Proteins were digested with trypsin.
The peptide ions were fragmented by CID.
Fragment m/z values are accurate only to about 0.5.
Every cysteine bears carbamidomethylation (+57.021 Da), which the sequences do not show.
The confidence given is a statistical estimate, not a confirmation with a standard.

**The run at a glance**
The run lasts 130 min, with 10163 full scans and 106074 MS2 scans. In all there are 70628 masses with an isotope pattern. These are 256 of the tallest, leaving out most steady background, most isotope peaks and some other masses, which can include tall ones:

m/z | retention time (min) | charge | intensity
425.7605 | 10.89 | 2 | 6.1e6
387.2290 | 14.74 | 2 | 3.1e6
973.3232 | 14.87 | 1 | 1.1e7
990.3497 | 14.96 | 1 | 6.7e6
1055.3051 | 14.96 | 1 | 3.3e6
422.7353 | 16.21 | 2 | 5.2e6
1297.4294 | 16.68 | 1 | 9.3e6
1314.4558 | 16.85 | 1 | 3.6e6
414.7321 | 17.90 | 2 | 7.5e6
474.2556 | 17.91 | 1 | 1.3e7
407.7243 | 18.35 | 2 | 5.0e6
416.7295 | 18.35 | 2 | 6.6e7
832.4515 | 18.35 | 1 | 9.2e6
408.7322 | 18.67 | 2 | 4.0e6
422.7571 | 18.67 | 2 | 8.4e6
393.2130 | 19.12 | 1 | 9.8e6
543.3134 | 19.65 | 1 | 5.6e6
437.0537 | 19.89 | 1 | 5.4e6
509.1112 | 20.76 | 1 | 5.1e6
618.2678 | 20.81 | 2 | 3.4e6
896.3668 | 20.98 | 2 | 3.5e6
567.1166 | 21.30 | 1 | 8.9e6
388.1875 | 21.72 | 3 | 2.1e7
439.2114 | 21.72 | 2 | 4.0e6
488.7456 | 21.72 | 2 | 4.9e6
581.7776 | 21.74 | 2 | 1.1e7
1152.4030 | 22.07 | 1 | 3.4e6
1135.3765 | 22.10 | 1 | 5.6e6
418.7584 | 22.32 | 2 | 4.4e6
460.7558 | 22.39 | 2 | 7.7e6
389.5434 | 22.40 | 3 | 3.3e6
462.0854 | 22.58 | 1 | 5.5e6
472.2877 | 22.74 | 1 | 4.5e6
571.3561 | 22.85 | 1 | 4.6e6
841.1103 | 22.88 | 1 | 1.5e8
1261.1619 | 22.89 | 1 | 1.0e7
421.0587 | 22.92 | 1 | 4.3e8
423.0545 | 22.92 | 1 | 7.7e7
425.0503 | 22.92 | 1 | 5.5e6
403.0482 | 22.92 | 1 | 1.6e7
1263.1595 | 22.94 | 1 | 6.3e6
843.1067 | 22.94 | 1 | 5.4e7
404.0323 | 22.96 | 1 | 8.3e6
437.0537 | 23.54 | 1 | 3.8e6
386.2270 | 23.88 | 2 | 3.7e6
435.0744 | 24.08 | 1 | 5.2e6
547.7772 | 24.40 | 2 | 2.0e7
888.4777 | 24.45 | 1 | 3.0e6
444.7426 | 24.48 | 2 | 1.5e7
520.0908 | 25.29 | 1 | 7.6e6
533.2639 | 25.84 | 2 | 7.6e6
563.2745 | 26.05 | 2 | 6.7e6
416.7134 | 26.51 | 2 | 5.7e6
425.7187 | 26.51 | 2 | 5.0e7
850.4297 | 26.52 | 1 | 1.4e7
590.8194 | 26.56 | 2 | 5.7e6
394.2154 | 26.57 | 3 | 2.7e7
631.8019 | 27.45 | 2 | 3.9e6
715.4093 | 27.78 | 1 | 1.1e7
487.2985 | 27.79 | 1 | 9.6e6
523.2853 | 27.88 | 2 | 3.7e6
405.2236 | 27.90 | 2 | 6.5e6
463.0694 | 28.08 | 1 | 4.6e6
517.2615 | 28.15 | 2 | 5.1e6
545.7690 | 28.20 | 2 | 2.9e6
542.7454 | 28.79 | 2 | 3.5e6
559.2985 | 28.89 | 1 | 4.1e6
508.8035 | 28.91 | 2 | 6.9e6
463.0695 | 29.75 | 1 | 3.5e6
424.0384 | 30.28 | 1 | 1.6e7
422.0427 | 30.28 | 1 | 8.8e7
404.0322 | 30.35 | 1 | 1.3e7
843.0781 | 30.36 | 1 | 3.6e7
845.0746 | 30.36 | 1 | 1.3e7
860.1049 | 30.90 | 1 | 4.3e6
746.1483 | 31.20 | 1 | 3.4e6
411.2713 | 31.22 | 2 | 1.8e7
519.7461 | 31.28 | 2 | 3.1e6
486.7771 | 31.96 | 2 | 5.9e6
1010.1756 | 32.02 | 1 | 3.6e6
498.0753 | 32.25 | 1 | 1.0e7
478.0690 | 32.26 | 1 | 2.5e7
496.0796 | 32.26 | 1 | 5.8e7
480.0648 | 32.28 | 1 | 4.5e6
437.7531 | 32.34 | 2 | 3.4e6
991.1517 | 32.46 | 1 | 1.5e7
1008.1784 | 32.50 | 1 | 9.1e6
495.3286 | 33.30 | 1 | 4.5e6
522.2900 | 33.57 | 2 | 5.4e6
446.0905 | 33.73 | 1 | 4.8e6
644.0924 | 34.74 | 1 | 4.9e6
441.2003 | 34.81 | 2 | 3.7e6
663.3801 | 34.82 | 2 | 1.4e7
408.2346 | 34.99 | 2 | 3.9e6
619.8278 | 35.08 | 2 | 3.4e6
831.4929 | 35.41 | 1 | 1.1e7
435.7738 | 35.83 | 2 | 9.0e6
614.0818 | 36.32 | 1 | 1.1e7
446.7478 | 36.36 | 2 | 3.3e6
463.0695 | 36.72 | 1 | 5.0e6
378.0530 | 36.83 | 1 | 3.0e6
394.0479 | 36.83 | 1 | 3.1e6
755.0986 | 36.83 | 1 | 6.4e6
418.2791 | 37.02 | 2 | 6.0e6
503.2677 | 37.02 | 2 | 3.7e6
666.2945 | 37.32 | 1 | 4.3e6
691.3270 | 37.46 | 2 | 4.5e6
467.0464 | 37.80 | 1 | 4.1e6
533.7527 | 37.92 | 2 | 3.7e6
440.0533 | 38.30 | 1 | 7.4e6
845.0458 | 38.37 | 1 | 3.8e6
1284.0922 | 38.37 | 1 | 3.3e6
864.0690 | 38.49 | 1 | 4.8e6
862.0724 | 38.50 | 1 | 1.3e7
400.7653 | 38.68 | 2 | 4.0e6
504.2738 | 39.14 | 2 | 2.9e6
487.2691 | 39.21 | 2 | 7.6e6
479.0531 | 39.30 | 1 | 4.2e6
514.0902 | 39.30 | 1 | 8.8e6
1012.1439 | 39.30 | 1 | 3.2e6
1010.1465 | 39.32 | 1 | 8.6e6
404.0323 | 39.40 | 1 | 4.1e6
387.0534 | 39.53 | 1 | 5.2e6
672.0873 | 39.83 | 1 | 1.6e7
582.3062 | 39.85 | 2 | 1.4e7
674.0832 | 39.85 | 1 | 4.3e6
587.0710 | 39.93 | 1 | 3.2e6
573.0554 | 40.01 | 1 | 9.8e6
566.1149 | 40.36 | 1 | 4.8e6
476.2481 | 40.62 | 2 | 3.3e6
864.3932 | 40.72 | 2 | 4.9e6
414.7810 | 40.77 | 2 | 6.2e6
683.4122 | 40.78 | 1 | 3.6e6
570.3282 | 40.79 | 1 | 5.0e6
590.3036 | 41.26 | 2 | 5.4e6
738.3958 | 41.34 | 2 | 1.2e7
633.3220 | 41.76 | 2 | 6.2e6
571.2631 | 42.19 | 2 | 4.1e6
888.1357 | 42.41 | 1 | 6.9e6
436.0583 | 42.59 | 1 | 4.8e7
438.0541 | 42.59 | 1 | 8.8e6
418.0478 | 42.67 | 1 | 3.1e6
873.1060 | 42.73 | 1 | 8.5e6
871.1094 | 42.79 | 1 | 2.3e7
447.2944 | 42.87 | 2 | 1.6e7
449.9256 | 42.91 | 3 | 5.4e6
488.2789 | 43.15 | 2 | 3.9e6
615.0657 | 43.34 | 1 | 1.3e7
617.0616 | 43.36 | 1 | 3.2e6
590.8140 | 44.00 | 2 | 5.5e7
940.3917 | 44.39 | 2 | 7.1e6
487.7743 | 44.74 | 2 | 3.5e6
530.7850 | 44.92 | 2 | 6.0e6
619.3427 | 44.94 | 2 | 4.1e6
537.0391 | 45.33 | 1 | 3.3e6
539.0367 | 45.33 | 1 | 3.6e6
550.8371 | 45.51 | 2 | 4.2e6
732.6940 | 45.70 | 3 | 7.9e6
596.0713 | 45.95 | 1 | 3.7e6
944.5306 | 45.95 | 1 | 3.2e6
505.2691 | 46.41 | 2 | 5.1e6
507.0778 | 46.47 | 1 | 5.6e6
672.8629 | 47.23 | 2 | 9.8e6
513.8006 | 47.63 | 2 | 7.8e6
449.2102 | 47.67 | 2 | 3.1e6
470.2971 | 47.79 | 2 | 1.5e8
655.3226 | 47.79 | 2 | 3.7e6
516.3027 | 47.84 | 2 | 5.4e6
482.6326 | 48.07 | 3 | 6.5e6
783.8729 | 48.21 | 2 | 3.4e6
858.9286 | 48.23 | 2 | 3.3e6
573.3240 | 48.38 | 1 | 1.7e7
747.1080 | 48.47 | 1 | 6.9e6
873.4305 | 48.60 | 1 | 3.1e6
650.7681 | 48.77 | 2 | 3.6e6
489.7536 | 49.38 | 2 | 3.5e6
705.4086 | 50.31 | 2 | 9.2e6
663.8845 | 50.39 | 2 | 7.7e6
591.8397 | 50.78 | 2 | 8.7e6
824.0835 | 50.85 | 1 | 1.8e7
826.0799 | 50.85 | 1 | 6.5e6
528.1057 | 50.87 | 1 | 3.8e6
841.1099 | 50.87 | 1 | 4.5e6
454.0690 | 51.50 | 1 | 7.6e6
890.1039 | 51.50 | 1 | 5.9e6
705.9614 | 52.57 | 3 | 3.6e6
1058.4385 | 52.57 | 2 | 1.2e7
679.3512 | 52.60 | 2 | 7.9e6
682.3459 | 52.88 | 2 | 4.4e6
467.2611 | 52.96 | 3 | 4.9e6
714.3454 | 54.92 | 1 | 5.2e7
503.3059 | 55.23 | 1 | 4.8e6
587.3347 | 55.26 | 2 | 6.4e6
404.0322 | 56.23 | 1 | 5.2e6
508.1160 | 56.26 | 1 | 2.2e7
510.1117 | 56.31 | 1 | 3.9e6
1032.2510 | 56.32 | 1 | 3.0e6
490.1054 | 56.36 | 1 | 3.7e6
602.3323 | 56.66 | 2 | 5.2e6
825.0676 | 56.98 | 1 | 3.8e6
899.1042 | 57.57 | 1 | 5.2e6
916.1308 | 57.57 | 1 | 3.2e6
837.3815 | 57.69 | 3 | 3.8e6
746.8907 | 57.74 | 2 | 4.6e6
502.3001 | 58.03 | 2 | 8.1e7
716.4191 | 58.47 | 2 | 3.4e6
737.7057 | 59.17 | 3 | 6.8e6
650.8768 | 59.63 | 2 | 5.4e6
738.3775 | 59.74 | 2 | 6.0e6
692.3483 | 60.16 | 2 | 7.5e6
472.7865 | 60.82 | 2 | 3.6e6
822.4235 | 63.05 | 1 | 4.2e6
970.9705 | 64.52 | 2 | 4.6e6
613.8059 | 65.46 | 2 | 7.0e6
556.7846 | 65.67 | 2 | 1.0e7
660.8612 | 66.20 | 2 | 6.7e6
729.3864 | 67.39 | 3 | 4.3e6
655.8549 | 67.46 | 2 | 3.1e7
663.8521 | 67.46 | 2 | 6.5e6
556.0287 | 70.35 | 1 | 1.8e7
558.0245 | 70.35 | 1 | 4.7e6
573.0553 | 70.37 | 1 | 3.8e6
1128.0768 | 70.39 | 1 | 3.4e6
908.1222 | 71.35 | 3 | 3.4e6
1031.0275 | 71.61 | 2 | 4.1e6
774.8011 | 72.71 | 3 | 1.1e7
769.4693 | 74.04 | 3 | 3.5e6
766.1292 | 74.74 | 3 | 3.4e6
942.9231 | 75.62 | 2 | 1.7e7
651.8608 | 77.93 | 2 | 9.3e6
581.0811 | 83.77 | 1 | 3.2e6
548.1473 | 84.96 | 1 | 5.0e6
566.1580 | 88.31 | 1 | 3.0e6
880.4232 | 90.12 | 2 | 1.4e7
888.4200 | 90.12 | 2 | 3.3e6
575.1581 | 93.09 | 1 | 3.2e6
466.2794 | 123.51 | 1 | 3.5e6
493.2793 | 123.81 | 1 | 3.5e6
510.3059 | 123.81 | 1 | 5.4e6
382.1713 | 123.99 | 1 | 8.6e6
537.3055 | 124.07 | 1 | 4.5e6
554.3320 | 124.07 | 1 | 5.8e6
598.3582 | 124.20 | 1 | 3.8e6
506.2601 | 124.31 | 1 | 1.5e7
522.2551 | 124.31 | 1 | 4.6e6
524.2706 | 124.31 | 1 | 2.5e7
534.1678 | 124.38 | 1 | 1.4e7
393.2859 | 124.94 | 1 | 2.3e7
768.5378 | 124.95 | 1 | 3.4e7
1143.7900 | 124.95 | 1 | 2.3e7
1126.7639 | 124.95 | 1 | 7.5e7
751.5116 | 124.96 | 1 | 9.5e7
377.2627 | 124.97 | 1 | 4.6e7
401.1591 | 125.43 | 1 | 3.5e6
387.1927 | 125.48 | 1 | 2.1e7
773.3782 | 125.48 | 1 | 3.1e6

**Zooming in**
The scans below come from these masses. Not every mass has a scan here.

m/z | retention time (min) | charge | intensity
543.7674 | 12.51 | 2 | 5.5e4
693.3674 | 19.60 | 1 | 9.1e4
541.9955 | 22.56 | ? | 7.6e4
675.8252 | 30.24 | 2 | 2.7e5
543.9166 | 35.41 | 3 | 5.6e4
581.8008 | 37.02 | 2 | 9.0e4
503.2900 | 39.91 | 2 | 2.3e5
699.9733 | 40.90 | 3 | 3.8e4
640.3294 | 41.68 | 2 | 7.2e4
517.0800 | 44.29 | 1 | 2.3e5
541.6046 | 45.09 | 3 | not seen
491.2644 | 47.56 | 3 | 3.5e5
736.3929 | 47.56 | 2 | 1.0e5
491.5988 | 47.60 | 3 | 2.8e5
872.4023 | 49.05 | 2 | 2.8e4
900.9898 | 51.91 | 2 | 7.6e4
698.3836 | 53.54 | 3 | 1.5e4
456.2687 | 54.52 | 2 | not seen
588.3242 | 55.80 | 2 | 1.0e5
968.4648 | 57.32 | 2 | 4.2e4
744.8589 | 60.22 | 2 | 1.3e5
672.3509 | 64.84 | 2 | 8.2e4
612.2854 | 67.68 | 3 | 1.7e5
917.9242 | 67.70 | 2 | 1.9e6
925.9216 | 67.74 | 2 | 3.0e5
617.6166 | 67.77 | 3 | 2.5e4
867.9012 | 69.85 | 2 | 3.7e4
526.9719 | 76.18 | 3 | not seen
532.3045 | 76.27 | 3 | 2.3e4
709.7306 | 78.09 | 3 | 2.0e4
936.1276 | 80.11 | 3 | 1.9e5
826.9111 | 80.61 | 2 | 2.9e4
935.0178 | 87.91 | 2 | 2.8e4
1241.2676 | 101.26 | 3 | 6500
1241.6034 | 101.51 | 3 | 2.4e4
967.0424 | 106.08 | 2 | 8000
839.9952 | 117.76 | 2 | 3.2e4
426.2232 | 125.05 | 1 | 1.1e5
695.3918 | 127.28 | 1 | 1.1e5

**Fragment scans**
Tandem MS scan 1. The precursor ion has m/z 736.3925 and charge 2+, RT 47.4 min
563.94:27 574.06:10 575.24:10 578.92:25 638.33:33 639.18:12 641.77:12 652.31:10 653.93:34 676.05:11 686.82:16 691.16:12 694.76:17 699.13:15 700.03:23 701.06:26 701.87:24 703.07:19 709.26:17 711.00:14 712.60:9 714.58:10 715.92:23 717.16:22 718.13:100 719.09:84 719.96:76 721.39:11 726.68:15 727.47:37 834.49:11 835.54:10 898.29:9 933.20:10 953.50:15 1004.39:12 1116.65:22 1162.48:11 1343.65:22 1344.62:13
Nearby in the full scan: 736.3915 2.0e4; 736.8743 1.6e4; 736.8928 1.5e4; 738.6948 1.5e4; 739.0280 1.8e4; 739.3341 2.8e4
Peaks accounted for: y6+ = 638.33 | y6+ isotope = 639.18 | p-H2O++ = 727.47 | b8+ = 834.49 | y9+ = 953.50 | b10+ = 1004.39 | y10+ = 1116.65 | b12+ = 1162.48 | y13+ = 1343.65 | y13+ isotope = 1344.62
Best hit: KGGLYSLDVASAYK
Confidence: 0.99
Close rivals: n/a

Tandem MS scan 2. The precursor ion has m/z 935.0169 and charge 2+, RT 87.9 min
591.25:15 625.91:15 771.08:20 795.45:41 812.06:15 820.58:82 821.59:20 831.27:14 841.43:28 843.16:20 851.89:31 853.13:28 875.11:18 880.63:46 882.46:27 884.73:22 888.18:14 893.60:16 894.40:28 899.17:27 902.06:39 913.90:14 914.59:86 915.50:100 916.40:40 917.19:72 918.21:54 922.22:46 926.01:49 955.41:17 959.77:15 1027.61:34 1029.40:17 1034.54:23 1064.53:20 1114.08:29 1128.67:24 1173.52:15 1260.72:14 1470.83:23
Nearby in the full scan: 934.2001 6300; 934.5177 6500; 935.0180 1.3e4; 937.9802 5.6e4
Peaks accounted for: y5+ = 591.25 | y15++ = 820.58 | b8+ = 841.43 | y8+ = 914.59 | y9+ = 1027.61 | y10+ = 1128.67
Best hit: DLPITEATLPLIDLDTK with an M+1 precursor
Confidence: 0.80
Close rivals: n/a

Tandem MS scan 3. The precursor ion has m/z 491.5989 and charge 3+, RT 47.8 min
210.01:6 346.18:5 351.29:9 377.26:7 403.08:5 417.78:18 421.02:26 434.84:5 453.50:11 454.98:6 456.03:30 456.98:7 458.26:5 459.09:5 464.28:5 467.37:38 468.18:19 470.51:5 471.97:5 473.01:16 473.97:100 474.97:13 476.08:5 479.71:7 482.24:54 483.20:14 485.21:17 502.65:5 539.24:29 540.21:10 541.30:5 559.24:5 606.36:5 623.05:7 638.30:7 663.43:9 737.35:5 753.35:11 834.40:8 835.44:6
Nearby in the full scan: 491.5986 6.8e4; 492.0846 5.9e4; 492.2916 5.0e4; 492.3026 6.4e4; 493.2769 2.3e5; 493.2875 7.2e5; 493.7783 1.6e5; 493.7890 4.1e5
Peaks accounted for: b7-H2O++ = 351.29 | y7++ = 377.26 | b8++ = 417.78 | b9-H2O++ = 458.26 | b9++ = 467.37 | y4+ = 468.18 | p-H2O+++ = 485.21 | b10++ = 502.65 | y5+ = 539.24 | y5+ isotope = 540.21 | y6+ = 638.30 | b13++ or y13-H2O++ = 663.43 | y7+ = 753.35 | b8+ = 834.40
Best hit: KGGLYSLDVASAYK with an M+1 precursor
Confidence: 0.99
Close rivals: n/a

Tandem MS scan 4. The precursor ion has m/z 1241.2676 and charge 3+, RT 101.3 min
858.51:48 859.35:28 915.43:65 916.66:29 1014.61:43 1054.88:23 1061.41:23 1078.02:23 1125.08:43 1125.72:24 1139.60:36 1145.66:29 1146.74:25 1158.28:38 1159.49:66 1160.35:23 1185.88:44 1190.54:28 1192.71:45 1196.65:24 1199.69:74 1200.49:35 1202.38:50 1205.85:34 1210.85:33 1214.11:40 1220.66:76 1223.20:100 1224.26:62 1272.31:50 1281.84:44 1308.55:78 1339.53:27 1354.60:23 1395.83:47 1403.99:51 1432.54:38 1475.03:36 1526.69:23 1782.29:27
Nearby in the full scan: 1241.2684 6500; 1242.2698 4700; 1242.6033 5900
Peaks accounted for: y8+ = 858.51 | y8+ isotope = 859.35 | y9+ = 915.43 | y10+ = 1014.61 | y11+ = 1145.66 | y11+ isotope = 1146.74 | y23++ = 1281.84 | y12+ = 1308.55 | y24++ = 1339.53 | b24++ = 1354.60 | y25++ = 1395.83 | b25++ = 1403.99 | b26++ = 1432.54 | y14+ = 1526.69
Best hit: EGVQSFQGVLDGKYDDLSEQAFYMVGGIEEVIAK
Confidence: 0.90
Close rivals: n/a

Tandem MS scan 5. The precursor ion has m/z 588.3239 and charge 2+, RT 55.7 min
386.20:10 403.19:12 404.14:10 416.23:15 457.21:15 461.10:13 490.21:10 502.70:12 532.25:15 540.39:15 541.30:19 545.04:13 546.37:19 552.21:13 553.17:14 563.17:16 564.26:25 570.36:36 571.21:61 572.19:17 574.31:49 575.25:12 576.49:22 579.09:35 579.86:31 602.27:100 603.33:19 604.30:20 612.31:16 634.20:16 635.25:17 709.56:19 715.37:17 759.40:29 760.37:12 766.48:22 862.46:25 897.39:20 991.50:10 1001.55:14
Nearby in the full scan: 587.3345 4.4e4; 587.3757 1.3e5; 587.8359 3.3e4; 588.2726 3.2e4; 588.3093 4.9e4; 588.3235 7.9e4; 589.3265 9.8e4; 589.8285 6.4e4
Peaks accounted for: y3+ = 416.23 | b4+ = 461.10 | b5+ = 574.31 | b5+ isotope = 575.25 | p-H2O++ = 579.09 | y5+ = 602.27 | y5+ isotope = 603.33 | y6+ = 715.37 | y7+ = 862.46 | y8+ = 991.50 | b9+ = 1001.55
Best hit: LAEFLGEIQR
Confidence: 0.99
Close rivals: n/a

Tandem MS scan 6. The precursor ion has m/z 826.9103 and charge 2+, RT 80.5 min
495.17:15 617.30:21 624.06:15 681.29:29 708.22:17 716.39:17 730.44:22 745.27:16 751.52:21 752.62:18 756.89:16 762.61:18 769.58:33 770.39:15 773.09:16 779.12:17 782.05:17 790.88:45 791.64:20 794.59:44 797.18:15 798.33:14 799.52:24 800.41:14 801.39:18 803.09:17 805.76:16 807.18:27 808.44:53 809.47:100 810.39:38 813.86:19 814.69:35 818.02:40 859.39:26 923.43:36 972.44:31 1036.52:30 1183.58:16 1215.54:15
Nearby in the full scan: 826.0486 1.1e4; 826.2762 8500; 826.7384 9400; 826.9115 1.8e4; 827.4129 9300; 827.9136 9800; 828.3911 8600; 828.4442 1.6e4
Peaks accounted for: y4+ = 495.17 | b6+ = 617.30 | y6+ = 681.29 | b7+ = 730.44 | y7+ = 794.59 | p-H2O++ = 818.02 | b8+ = 859.39 | y8+ = 923.43 | b9+ = 972.44 | y9+ = 1036.52 | y10+ = 1183.58 | b12+ = 1215.54
Best hit: [Gln->pyro-Glu]-QVSTAFLELGEGYQK
Confidence: 0.99
Close rivals: n/a

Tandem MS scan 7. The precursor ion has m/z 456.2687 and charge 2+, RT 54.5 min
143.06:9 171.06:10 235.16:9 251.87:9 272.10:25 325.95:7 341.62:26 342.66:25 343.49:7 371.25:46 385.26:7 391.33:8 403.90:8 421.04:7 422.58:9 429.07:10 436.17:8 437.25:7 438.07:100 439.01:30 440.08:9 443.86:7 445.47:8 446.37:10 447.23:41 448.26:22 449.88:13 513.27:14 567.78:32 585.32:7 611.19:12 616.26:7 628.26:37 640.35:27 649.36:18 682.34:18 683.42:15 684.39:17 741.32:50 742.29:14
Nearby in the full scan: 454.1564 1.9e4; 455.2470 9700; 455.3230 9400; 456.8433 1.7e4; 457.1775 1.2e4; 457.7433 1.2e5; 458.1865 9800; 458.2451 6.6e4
Peaks accounted for: a2+ = 143.06 | b2+ = 171.06 | y2+ = 272.10 | y6++ = 371.25 | y3+ = 385.26 | p-H2O++ = 447.23 | y4+ = 513.27 | y5+ = 628.26 | b6+ = 640.35 | y6+ = 741.32 | y6+ isotope = 742.29
Best hit: GILDQLPR
Confidence: 0.99
Close rivals: n/a

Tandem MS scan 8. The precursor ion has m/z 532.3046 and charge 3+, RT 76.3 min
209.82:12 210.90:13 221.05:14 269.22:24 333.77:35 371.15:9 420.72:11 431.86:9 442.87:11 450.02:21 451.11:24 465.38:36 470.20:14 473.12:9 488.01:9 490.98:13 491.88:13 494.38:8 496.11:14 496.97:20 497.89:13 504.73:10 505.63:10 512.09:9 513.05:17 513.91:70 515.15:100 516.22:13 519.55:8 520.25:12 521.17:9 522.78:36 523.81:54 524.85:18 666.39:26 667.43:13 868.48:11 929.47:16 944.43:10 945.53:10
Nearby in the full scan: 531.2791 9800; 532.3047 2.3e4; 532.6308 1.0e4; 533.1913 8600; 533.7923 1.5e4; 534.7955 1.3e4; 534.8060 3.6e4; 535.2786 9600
Peaks accounted for: y6++ = 333.77 | y3+ = 371.15 | b8++ = 465.38 | y4+ = 470.20 | y9++ or b9-H2O++ = 504.73 | b9++ = 513.91 | y6+ = 666.39 | y6+ isotope = 667.43 | b8+ = 929.47
Best hit: VNM[Oxidation]ILDNLPVVVPR
Confidence: 0.90
Close rivals: n/a

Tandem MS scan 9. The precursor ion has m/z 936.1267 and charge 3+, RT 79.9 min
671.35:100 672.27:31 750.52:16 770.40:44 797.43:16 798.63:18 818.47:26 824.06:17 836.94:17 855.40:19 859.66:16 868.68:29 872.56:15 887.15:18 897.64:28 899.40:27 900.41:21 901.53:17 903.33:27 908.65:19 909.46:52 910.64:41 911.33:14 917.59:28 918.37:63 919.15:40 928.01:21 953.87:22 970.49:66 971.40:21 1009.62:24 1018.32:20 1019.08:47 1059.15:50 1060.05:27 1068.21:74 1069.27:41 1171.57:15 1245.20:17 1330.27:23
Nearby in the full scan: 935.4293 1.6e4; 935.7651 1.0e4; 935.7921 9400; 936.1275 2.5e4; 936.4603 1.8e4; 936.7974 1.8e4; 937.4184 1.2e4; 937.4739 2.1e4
Peaks accounted for: y6+ = 671.35 | y6+ isotope = 672.27 | y7+ = 770.40 | b14++ = 818.47 | y23+++ or b15-H2O++ = 859.66 | y8+ = 899.40 | a8+ = 903.33 | b16-H2O++ = 909.46 | b16++ = 918.37 | b17++ = 953.87 | y9+ = 970.49 | y9+ isotope = 971.40 | b18-H2O++ = 1009.62 | b18++ = 1018.32 | b19-H2O++ = 1059.15 | b19++ = 1068.21 | b21-H2O++ = 1171.57 | b22++ = 1245.20 | b24++ = 1330.27
Best hit: NDEEDAKEELYSLVTVAEVPQEGLK with an M+1 precursor
Confidence: 0.90
Close rivals: n/a

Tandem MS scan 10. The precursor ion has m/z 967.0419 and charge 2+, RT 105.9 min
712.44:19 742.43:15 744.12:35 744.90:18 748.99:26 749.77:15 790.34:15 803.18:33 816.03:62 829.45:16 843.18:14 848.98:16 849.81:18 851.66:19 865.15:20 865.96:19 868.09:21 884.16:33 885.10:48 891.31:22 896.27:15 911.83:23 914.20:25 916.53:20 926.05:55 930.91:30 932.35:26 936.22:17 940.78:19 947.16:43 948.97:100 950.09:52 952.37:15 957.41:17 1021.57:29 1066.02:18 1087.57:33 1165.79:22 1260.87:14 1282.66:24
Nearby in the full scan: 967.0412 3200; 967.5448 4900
Peaks accounted for: y16++ = 829.45
Best hit: FQPVYVVDVAAAIVNSLK
Confidence: 0.45
Close rivals: APAGAAQRPLGGGVGAAAAGGKK, 0.15
Different peptides fit this precursor.

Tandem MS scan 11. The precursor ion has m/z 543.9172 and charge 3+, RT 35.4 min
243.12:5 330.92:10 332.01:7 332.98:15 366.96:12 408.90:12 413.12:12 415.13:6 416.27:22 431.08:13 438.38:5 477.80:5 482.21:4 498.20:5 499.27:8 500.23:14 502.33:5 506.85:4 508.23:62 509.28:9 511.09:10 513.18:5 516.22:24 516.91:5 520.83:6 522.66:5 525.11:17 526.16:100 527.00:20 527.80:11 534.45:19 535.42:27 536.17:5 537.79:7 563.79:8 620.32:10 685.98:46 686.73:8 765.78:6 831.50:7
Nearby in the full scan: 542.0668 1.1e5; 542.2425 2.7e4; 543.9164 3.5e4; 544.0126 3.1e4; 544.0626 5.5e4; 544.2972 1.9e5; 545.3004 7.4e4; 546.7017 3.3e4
Peaks accounted for: b9++ = 526.16 | y9++ = 534.45 | b11++ = 620.32
Best hit: SPQSYLYDPSTESR
Confidence: 0.45
Close rivals: n/a

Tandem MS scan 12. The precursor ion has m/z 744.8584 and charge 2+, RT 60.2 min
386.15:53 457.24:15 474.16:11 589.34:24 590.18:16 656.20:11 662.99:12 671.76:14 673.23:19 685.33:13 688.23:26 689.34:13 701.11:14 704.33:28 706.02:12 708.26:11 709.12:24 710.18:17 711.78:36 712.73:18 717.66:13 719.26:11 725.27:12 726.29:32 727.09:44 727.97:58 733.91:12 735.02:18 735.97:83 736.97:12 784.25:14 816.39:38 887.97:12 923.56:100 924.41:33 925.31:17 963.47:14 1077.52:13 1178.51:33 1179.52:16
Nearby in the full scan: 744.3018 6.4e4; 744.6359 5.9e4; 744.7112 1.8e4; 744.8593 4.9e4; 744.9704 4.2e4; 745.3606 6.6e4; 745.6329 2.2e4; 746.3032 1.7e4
Peaks accounted for: y4-NH3+ = 457.24 | y4+ = 474.16 | y5+ = 589.34 | b5-NH3+ = 656.20 | b5+ = 673.23 | y6+ = 688.23 | y6+ isotope = 689.34 | p-H2O++ = 735.97 | b6-NH3+ = 784.25 | y7+ = 816.39 | y8+ = 963.47 | y9+ = 1077.52 | y10+ = 1178.51 | y10+ isotope = 1179.52
Best hit: FYTNFQVDEIGR
Confidence: 0.99
Close rivals: n/a

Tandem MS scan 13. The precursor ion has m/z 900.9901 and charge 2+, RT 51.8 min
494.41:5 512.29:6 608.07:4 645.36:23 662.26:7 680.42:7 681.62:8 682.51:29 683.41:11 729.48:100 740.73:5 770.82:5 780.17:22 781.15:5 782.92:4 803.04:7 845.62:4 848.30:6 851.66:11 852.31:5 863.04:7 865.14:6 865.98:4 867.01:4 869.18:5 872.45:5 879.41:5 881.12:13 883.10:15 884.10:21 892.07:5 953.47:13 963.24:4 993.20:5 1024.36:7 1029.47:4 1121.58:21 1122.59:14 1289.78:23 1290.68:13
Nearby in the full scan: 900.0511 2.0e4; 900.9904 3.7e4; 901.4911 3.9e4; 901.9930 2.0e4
Peaks accounted for: b5-H2O+ = 494.41 | b5+ = 512.29 | y13++ = 645.36 | b7-H2O+ = 662.26 | b7+ = 680.42 | y15++ = 729.48 | y16++ = 780.17 | b9+ = 848.30 | p-H2O++ = 892.07 | y9+ = 953.47 | y11+ = 1121.58 | y11+ isotope = 1122.59 | y13+ = 1289.78 | y13+ isotope = 1290.68
Best hit: EITPAPAPAPAPEVVDVK
Confidence: 0.90
Close rivals: n/a

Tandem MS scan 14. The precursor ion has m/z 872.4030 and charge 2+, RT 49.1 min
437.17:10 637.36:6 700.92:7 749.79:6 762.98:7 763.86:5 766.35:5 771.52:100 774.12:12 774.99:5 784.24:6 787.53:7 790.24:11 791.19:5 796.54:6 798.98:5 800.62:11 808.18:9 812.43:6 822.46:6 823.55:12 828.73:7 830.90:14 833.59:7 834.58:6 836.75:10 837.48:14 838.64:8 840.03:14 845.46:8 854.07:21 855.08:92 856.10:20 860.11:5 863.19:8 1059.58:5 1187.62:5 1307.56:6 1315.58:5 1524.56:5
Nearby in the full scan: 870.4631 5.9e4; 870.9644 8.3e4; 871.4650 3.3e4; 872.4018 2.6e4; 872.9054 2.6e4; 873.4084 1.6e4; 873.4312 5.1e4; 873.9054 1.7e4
Peaks accounted for: y3+ = 437.17 | y5+ = 637.36 | y12++ = 771.52 | y6+ = 800.62 | b7+ = 845.46 | y8+ = 1059.58 | y9+ = 1187.62 | b11+ = 1307.56 | y10+ = 1315.58
Best hit: SDPEQQCVYTVYVR
Confidence: 0.99
Close rivals: n/a

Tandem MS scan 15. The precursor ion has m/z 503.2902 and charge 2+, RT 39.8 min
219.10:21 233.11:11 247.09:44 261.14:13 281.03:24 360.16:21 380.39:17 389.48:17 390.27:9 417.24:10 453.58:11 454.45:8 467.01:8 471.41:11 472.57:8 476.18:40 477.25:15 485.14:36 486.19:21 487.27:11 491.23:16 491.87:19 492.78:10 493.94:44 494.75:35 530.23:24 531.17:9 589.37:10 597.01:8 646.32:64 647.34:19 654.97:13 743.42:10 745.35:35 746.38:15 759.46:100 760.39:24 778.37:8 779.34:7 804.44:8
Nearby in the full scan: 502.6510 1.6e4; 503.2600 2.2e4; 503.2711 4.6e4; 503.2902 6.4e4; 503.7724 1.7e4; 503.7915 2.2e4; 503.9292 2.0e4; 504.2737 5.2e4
Peaks accounted for: a2+ = 219.10 | b2+ = 247.09 | y2+ = 261.14 | b3+ = 360.16 | y7++ = 380.39 | b4+ = 417.24 | y4+ = 476.18 | y4+ isotope = 477.25 | p-H2O++ = 493.94 | b5+ = 530.23 | b5+ isotope = 531.17 | y5+ = 589.37 | y6+ = 646.32 | y6+ isotope = 647.34 | b7+ = 745.35 | b7+ isotope = 746.38 | y7+ = 759.46 | y7+ isotope = 760.39
Best hit: VFLGISQNK
Confidence: 0.99
Close rivals: n/a

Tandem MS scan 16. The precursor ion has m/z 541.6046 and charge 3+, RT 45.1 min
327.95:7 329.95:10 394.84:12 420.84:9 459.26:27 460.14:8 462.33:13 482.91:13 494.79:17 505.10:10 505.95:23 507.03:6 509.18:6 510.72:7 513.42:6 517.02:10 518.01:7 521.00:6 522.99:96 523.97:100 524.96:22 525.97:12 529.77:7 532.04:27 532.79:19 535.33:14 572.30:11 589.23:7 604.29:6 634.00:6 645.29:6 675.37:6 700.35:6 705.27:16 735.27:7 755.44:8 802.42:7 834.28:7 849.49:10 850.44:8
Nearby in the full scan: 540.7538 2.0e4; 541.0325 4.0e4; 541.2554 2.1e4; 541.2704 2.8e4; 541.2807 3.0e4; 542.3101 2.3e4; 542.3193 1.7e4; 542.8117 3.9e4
Peaks accounted for: b8++ = 394.84 | b9++ or b4-NH3+ = 459.26 | b10++ = 494.79 | p-H2O+++ = 535.33 | b6+ = 604.29 | b12++ = 645.29 | b7+ = 675.37 | y6+ = 705.27 | y7+ = 834.28
Best hit: HIPQGAALEADWDAK with an M+1 precursor
Confidence: 0.99
Close rivals: n/a

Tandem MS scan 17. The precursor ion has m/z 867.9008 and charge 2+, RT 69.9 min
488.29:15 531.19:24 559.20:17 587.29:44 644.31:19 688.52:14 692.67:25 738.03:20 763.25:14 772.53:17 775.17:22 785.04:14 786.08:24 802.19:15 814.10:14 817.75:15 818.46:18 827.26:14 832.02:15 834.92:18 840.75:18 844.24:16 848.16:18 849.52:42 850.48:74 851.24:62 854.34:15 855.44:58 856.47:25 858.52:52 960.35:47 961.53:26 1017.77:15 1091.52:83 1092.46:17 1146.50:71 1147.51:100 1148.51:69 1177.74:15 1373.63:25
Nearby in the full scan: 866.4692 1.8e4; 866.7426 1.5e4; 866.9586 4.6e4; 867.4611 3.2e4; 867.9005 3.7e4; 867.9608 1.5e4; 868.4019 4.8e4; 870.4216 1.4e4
Peaks accounted for: b4+ = 488.29 | y5+ = 531.19 | y6+ or b6+ = 644.31 | y7+ = 772.53 | b7+ = 775.17 | b8+ = 832.02 | p-H2O++ = 858.52 | y9+ = 960.35 | y9+ isotope = 961.53 | y10+ = 1091.52 | y10+ isotope = 1092.46 | b13-NH3+ = 1373.63
Best hit: GWDEGVMGMQLGEVAR
Confidence: 0.98
Close rivals: n/a

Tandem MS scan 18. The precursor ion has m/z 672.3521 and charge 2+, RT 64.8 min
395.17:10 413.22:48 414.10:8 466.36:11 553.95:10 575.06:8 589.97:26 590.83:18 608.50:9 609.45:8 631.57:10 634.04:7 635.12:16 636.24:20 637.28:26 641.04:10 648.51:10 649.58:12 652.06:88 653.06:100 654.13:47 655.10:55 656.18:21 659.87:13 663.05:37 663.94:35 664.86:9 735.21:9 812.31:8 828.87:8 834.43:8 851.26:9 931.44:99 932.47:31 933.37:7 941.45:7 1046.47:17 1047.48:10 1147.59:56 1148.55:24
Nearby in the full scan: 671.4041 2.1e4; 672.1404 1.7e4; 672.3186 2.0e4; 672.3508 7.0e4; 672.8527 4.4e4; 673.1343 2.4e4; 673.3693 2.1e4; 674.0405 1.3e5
Peaks accounted for: b4-H2O+ = 395.17 | b4+ = 413.22 | b4+ isotope = 414.10 | y8++ = 466.36 | p-H2O++ = 663.05 | y6+ = 735.21 | y7+ = 834.43 | y8+ = 931.44 | y8+ isotope = 932.47 | y9+ = 1046.47 | y9+ isotope = 1047.48 | y10+ = 1147.59 | y10+ isotope = 1148.55
Best hit: PVTDPVANLFDR
Confidence: 0.99
Close rivals: n/a

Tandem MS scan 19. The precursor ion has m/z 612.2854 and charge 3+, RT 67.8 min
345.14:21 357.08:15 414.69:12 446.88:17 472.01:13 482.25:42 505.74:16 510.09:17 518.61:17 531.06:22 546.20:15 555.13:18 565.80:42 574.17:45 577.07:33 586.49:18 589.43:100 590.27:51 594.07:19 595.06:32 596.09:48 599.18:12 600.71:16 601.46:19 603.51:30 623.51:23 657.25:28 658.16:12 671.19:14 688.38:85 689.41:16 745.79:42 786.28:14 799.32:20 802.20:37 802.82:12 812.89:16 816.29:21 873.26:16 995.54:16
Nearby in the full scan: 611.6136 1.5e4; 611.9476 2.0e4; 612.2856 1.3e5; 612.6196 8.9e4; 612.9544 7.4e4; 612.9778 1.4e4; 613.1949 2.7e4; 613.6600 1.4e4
Relative to scan 12, this peptide measures about 346.13 Da heavier. The peaks in common include that scan's y5+, y6+ and y7+.
Peaks accounted for: y3+ = 345.14 | y8++ = 482.25 | b8++ = 510.09 | b9++ = 574.17 | y5+ = 589.43 | y5+ isotope = 590.27 | b5+ = 657.25 | b5+ isotope = 658.16 | y11++ or y6-NH3+ = 671.19 | y6+ = 688.38 | y6+ isotope = 689.41 | b12++ = 745.79 | b13++ = 802.82 | y7+ = 816.29
Best hit: MTNFYTNFQVDEIGR
Confidence: 0.99
Close rivals: n/a

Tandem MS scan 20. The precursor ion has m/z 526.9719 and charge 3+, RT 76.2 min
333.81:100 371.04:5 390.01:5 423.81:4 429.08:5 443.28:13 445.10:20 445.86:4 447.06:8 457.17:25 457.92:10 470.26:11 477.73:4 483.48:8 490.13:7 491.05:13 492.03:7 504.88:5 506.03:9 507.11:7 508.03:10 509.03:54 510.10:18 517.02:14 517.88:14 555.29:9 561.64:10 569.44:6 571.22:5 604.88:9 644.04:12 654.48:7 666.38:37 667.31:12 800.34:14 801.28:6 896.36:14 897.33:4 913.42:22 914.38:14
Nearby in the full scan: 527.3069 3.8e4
Relative to scan 8, this peptide measures about 16.00 Da lighter. Recurring here: scan 8's y4+, y6+ and y6++. Moved by the same mass, divided by the ion's charge: scan 8's b8+ to 913.42, b8++ to 457.17, b9++ to 506.03.
Peaks accounted for: y6++ = 333.81 | b8++ = 457.17 | y4+ = 470.26 | y9++ = 504.88 | b9++ = 506.03 | b10++ = 555.29 | y10++ = 561.64 | y5+ = 569.44 | b5+ = 571.22 | b11++ = 604.88 | b12++ = 654.48 | y6+ = 666.38 | y6+ isotope = 667.31 | b7+ = 800.34 | b7+ isotope = 801.28 | b8-NH3+ = 896.36 | b8-NH3+ isotope = 897.33 | b8+ = 913.42 | b8+ isotope = 914.38
Best hit: VNMILDNLPVVVPR
Confidence: 0.99
Close rivals: n/a

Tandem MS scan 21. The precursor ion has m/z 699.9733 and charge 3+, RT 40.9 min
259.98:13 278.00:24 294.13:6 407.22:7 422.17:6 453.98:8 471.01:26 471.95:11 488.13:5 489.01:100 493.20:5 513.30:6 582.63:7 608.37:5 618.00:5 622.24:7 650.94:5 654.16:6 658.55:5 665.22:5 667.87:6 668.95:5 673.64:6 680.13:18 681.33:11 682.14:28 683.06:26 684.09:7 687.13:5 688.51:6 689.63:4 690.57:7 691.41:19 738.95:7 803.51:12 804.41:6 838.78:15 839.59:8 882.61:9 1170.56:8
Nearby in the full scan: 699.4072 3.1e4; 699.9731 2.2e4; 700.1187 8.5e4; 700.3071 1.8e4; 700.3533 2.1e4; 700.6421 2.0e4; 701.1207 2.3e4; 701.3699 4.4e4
Peaks accounted for: b4+ = 407.22 | y3+ = 422.17 | y9++ = 453.98 | y4+ = 493.20 | y5+ = 622.24 | y13++ = 680.13 | b16++ = 803.51 | b17++ = 838.78 | b18++ = 882.61
Best hit: DHPGCTAQPDLAAAAEASCR
Confidence: 0.90
Close rivals: n/a

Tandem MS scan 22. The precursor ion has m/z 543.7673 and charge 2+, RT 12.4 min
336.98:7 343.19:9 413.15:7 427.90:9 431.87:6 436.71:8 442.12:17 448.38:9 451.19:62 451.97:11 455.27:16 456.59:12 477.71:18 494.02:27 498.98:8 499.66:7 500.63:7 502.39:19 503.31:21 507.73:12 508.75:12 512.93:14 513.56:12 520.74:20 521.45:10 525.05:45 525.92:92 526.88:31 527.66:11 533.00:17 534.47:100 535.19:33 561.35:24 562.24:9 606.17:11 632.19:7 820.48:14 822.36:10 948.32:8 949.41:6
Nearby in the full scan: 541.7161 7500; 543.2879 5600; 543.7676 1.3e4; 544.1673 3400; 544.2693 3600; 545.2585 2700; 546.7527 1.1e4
Peaks accounted for: y4-NH3+ = 343.19 | y11++ = 451.19 | b6+ = 455.27 | p-H2O++ = 534.47 | y7+ = 561.35 | y7+ isotope = 562.24 | y8+ = 632.19
Best hit: GGAPATAGSGGAGR
Confidence: 0.60
Close rivals: n/a

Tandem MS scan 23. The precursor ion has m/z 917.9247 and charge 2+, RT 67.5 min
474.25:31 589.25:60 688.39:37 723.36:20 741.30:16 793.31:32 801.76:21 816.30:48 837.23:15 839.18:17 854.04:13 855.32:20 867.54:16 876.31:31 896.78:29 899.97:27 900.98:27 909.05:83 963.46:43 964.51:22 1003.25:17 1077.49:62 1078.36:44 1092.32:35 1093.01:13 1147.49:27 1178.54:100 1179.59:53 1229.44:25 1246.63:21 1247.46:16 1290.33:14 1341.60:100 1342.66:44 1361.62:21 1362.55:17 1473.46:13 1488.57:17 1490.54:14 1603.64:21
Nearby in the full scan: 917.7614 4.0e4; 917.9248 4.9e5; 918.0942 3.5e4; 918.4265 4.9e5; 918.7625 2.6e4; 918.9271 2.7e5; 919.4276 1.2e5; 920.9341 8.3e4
The same neutral mass as scan 19, in a different charge state and at about the same time. The peaks in common include scan 19's y5+, y6+ and y7+.
Peaks accounted for: y4+ = 474.25 | y5+ = 589.25 | y6+ = 688.39 | b6-NH3+ = 741.30 | y13++ = 801.76 | y7+ = 816.30 | b7-NH3+ = 855.32 | p-H2O++ = 909.05 | y8+ = 963.46 | y8+ isotope = 964.51 | y9+ = 1077.49 | y9+ isotope = 1078.36 | b9+ = 1147.49 | y10+ = 1178.54 | y10+ isotope = 1179.59 | b10-NH3+ = 1229.44 | b10+ = 1246.63 | b10+ isotope = 1247.46 | y11+ = 1341.60 | y11+ isotope = 1342.66 | b11+ = 1361.62 | b11+ isotope = 1362.55 | y12+ = 1488.57 | b12+ = 1490.54 | b13+ = 1603.64
Best hit: MTNFYTNFQVDEIGR
Confidence: 0.99
Close rivals: n/a

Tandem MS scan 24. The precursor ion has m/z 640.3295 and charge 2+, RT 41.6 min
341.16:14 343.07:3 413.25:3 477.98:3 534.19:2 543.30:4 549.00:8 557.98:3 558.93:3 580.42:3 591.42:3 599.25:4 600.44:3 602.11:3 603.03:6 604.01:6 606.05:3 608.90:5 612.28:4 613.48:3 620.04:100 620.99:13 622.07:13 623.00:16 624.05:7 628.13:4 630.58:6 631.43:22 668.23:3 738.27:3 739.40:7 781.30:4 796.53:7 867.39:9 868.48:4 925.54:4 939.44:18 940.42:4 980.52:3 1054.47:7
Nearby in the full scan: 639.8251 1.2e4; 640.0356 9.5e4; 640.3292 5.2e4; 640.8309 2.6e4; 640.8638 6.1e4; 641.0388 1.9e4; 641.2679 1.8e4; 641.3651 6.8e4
Peaks accounted for: y3+ = 341.16 | b4+ = 413.25 | y6+ = 580.42 | p-H2O++ = 631.43 | y9+ = 867.39 | b10+ = 939.44 | b10+ isotope = 940.42 | y10+ = 980.52
Best hit: ALDIGDDPAAPPK
Confidence: 0.90
Close rivals: n/a

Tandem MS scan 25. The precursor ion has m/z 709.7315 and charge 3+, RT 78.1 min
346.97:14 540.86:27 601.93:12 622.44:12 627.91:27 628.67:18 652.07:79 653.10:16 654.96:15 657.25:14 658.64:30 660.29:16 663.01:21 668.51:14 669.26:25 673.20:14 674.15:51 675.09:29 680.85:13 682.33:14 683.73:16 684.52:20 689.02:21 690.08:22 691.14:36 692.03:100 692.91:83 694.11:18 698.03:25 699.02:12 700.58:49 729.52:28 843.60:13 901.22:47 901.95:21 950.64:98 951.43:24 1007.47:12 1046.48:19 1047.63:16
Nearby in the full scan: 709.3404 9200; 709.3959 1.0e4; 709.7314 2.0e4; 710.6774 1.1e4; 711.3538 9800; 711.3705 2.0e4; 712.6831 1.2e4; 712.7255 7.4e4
Peaks accounted for: b10++ = 540.86 | y10++ = 601.93 | y11++ = 658.64 | b6+ = 669.26 | y13++ = 729.52 | y16++ = 901.22 | y17++ = 950.64 | y18++ = 1007.47 | y9+ = 1046.48
Best hit: LLVDDIAALRPTVFCAVPR with an M+1 precursor
Confidence: 0.99
Close rivals: n/a

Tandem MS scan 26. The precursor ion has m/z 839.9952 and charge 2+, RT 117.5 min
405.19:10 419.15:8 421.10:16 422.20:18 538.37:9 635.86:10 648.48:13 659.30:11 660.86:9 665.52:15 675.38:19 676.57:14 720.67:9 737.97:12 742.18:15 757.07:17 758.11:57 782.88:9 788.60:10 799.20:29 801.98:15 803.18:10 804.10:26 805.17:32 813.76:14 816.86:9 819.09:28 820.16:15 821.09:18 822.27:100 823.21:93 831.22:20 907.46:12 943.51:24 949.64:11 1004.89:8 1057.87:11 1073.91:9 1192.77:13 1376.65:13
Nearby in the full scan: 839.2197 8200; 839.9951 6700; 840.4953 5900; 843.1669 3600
Peaks accounted for: b5+ = 538.37 | b7-H2O+ = 648.48 | y7+ = 659.30 | p-H2O++ = 831.22 | b10+ = 949.64 | b13+ = 1192.77 | b15+ = 1376.65
Best hit: [Acetyl]-ATPLIAGLAVAATALAGR
Confidence: 0.65
Close rivals: n/a

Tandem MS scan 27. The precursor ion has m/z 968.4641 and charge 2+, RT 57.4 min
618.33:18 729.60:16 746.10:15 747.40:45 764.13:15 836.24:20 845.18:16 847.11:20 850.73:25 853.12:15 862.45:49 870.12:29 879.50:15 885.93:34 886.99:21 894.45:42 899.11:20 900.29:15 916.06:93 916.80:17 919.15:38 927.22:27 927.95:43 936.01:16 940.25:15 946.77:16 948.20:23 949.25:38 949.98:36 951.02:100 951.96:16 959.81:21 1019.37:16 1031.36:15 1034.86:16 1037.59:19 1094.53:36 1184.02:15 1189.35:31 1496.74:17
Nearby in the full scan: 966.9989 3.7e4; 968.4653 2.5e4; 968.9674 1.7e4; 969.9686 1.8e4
Peaks accounted for: y6+ = 618.33 | y7+ = 747.40 | y15++ = 862.45 | y8+ = 894.45 | y16++ = 919.15 | p-H2O++ = 959.81 | y10+ = 1094.53 | y13+ = 1496.74
Best hit: VLLNNCQEAFEGADSLR
Confidence: 0.90
Close rivals: n/a

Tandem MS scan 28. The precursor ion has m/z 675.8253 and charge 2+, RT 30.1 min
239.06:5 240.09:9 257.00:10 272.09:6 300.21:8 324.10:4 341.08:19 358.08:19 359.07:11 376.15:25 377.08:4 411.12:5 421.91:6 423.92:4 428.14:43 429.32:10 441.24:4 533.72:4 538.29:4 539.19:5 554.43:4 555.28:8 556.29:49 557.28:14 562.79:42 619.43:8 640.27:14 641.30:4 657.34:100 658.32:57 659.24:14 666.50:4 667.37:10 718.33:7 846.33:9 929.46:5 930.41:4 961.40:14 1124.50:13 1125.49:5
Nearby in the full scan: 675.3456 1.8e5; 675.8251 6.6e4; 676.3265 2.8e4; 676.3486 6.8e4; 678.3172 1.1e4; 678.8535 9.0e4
Peaks accounted for: y6++ = 423.92 | y3+ = 441.24 | y4-NH3+ = 538.29 | y4+ = 555.28 | y8++ = 562.79 | y9++ = 619.43 | y5+ = 718.33 | y6+ = 846.33 | y7+ = 961.40 | y8+ = 1124.50 | y8+ isotope = 1125.49
Best hit: ILYDQYNHER
Confidence: 0.99
Close rivals: n/a

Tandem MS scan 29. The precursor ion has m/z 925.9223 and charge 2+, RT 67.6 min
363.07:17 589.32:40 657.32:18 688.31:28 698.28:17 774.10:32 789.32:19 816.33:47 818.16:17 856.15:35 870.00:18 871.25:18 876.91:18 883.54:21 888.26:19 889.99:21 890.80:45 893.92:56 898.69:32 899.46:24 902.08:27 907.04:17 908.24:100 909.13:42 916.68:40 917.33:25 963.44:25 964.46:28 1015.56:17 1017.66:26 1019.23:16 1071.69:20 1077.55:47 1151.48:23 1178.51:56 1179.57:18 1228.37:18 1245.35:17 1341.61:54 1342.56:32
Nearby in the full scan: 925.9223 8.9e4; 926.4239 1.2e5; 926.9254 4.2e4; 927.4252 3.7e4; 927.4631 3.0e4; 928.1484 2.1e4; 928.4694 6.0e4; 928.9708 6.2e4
Compared with scan 23, this peptide measures about 16.00 Da heavier. Shared peaks include that scan's y5+, y6+, y7+, y8+, y9+, y10+ and y11+.
Peaks accounted for: b3+ = 363.07 | y5+ = 589.32 | y6+ = 688.31 | b6+ = 774.10 | y7+ = 816.33 | b7+ = 888.26 | p-H2O++ = 916.68 | y8+ = 963.44 | y9+ = 1077.55 | y10+ = 1178.51 | y10+ isotope = 1179.57 | y11+ = 1341.61 | y11+ isotope = 1342.56
Best hit: M[Oxidation]TNFYTNFQVDEIGR
Confidence: 0.99
Close rivals: n/a

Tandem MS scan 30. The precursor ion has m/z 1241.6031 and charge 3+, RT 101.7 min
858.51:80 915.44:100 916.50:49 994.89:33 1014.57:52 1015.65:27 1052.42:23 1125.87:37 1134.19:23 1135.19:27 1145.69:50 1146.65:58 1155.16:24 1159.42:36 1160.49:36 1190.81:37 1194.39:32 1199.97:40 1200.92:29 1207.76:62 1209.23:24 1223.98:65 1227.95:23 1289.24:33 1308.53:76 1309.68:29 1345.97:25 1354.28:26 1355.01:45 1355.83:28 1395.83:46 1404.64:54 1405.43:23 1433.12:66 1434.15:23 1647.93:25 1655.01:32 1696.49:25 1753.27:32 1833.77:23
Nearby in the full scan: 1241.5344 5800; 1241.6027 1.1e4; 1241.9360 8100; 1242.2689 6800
Peaks accounted for: y8+ = 858.51 | y9+ = 915.44 | y9+ isotope = 916.50 | y10+ = 1014.57 | y10+ isotope = 1015.65 | b21++ = 1134.19 | y11+ = 1145.69 | y31+++ = 1146.65 | b11+ = 1160.49 | b22++ = 1207.76 | b23++ = 1289.24 | y12+ = 1308.53 | y12+ isotope = 1309.68 | b24++ = 1355.01 | y25++ = 1395.83 | b25++ = 1404.64 | b26++ = 1433.12 | y30++ or y15+ = 1655.01 | b31++ = 1696.49 | b32++ = 1753.27 | b17-H2O+ = 1833.77
Best hit: EGVQSFQGVLDGKYDDLSEQAFYMVGGIEEVIAK with an M+1 precursor
Confidence: 0.85
Close rivals: n/a

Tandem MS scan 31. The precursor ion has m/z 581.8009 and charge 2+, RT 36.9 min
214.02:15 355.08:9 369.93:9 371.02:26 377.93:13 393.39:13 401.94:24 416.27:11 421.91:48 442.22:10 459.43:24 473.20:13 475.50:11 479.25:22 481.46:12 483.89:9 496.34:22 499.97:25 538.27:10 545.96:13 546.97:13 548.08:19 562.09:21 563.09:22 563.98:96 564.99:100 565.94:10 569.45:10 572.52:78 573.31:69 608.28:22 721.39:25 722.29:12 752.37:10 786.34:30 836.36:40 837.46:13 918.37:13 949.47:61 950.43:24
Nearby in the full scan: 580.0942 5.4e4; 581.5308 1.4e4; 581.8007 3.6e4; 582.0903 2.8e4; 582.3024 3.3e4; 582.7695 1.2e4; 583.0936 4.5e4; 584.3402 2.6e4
Peaks accounted for: b2+ = 214.02 | b4+ = 442.22 | y9++ = 475.50 | y5+ = 479.25 | b5-NH3+ = 538.27 | p-H2O++ = 572.52 | y6+ = 608.28 | y7+ = 721.39 | y7+ isotope = 722.29 | y8+ = 836.36 | y8+ isotope = 837.46 | y9+ = 949.47 | y9+ isotope = 950.43
Best hit: VNLDLESSASK
Confidence: 0.99
Close rivals: n/a

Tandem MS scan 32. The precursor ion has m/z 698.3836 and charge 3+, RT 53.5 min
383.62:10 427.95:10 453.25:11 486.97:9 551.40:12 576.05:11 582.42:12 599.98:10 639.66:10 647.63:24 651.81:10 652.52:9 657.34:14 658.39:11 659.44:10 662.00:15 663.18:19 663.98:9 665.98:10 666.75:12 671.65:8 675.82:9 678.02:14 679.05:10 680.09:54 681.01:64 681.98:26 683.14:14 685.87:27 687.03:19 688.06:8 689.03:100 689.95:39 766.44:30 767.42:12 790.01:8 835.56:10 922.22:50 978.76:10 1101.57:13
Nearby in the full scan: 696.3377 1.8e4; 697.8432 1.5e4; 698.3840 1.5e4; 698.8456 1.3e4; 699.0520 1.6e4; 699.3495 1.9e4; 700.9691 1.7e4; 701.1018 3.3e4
Peaks accounted for: b9++ = 486.97 | b10++ = 551.40 | y7+ = 766.44 | y7+ isotope = 767.42 | y17++ = 922.22 | y18++ = 978.76 | b10+ = 1101.57
Best hit: HIATGTFDEEIIPIGRPVK
Confidence: 0.90
Close rivals: n/a

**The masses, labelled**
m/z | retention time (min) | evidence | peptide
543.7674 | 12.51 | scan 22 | GGAPATAGSGGAGR (uncertain)
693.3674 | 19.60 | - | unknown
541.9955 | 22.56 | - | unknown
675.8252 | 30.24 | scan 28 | ILYDQYNHER
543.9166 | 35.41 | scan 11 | SPQSYLYDPSTESR (only a guess)
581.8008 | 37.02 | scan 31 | VNLDLESSASK
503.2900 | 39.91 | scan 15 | VFLGISQNK
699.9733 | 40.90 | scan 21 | DHPGCTAQPDLAAAAEASCR
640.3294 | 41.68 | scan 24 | ALDIGDDPAAPPK
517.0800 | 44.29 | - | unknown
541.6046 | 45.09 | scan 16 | HIPQGAALEADWDAK with an M+1 precursor
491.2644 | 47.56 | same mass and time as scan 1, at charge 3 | KGGLYSLDVASAYK
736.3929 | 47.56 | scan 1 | KGGLYSLDVASAYK
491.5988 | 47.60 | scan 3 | KGGLYSLDVASAYK with an M+1 precursor
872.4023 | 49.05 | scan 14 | SDPEQQCVYTVYVR
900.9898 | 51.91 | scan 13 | EITPAPAPAPAPEVVDVK
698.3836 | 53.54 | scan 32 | HIATGTFDEEIIPIGRPVK
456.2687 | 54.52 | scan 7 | GILDQLPR
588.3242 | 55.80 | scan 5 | LAEFLGEIQR
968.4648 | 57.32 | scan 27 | VLLNNCQEAFEGADSLR
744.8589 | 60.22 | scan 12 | FYTNFQVDEIGR
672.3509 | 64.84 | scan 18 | PVTDPVANLFDR
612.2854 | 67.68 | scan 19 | MTNFYTNFQVDEIGR
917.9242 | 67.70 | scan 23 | MTNFYTNFQVDEIGR
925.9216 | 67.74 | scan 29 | M[Oxidation]TNFYTNFQVDEIGR
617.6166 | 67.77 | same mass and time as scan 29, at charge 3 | M[Oxidation]TNFYTNFQVDEIGR
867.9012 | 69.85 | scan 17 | GWDEGVMGMQLGEVAR
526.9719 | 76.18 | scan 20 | VNMILDNLPVVVPR
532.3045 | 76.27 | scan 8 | VNM[Oxidation]ILDNLPVVVPR
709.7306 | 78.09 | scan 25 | LLVDDIAALRPTVFCAVPR with an M+1 precursor
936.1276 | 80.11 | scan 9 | NDEEDAKEELYSLVTVAEVPQEGLK with an M+1 precursor
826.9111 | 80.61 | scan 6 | [Gln->pyro-Glu]-QVSTAFLELGEGYQK
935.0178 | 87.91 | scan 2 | DLPITEATLPLIDLDTK with an M+1 precursor (uncertain)
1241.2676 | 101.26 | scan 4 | EGVQSFQGVLDGKYDDLSEQAFYMVGGIEEVIAK
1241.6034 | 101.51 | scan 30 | EGVQSFQGVLDGKYDDLSEQAFYMVGGIEEVIAK with an M+1 precursor
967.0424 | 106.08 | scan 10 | FQPVYVVDVAAAIVNSLK (only a guess)
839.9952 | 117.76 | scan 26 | [Acetyl]-ATPLIAGLAVAATALAGR (uncertain)
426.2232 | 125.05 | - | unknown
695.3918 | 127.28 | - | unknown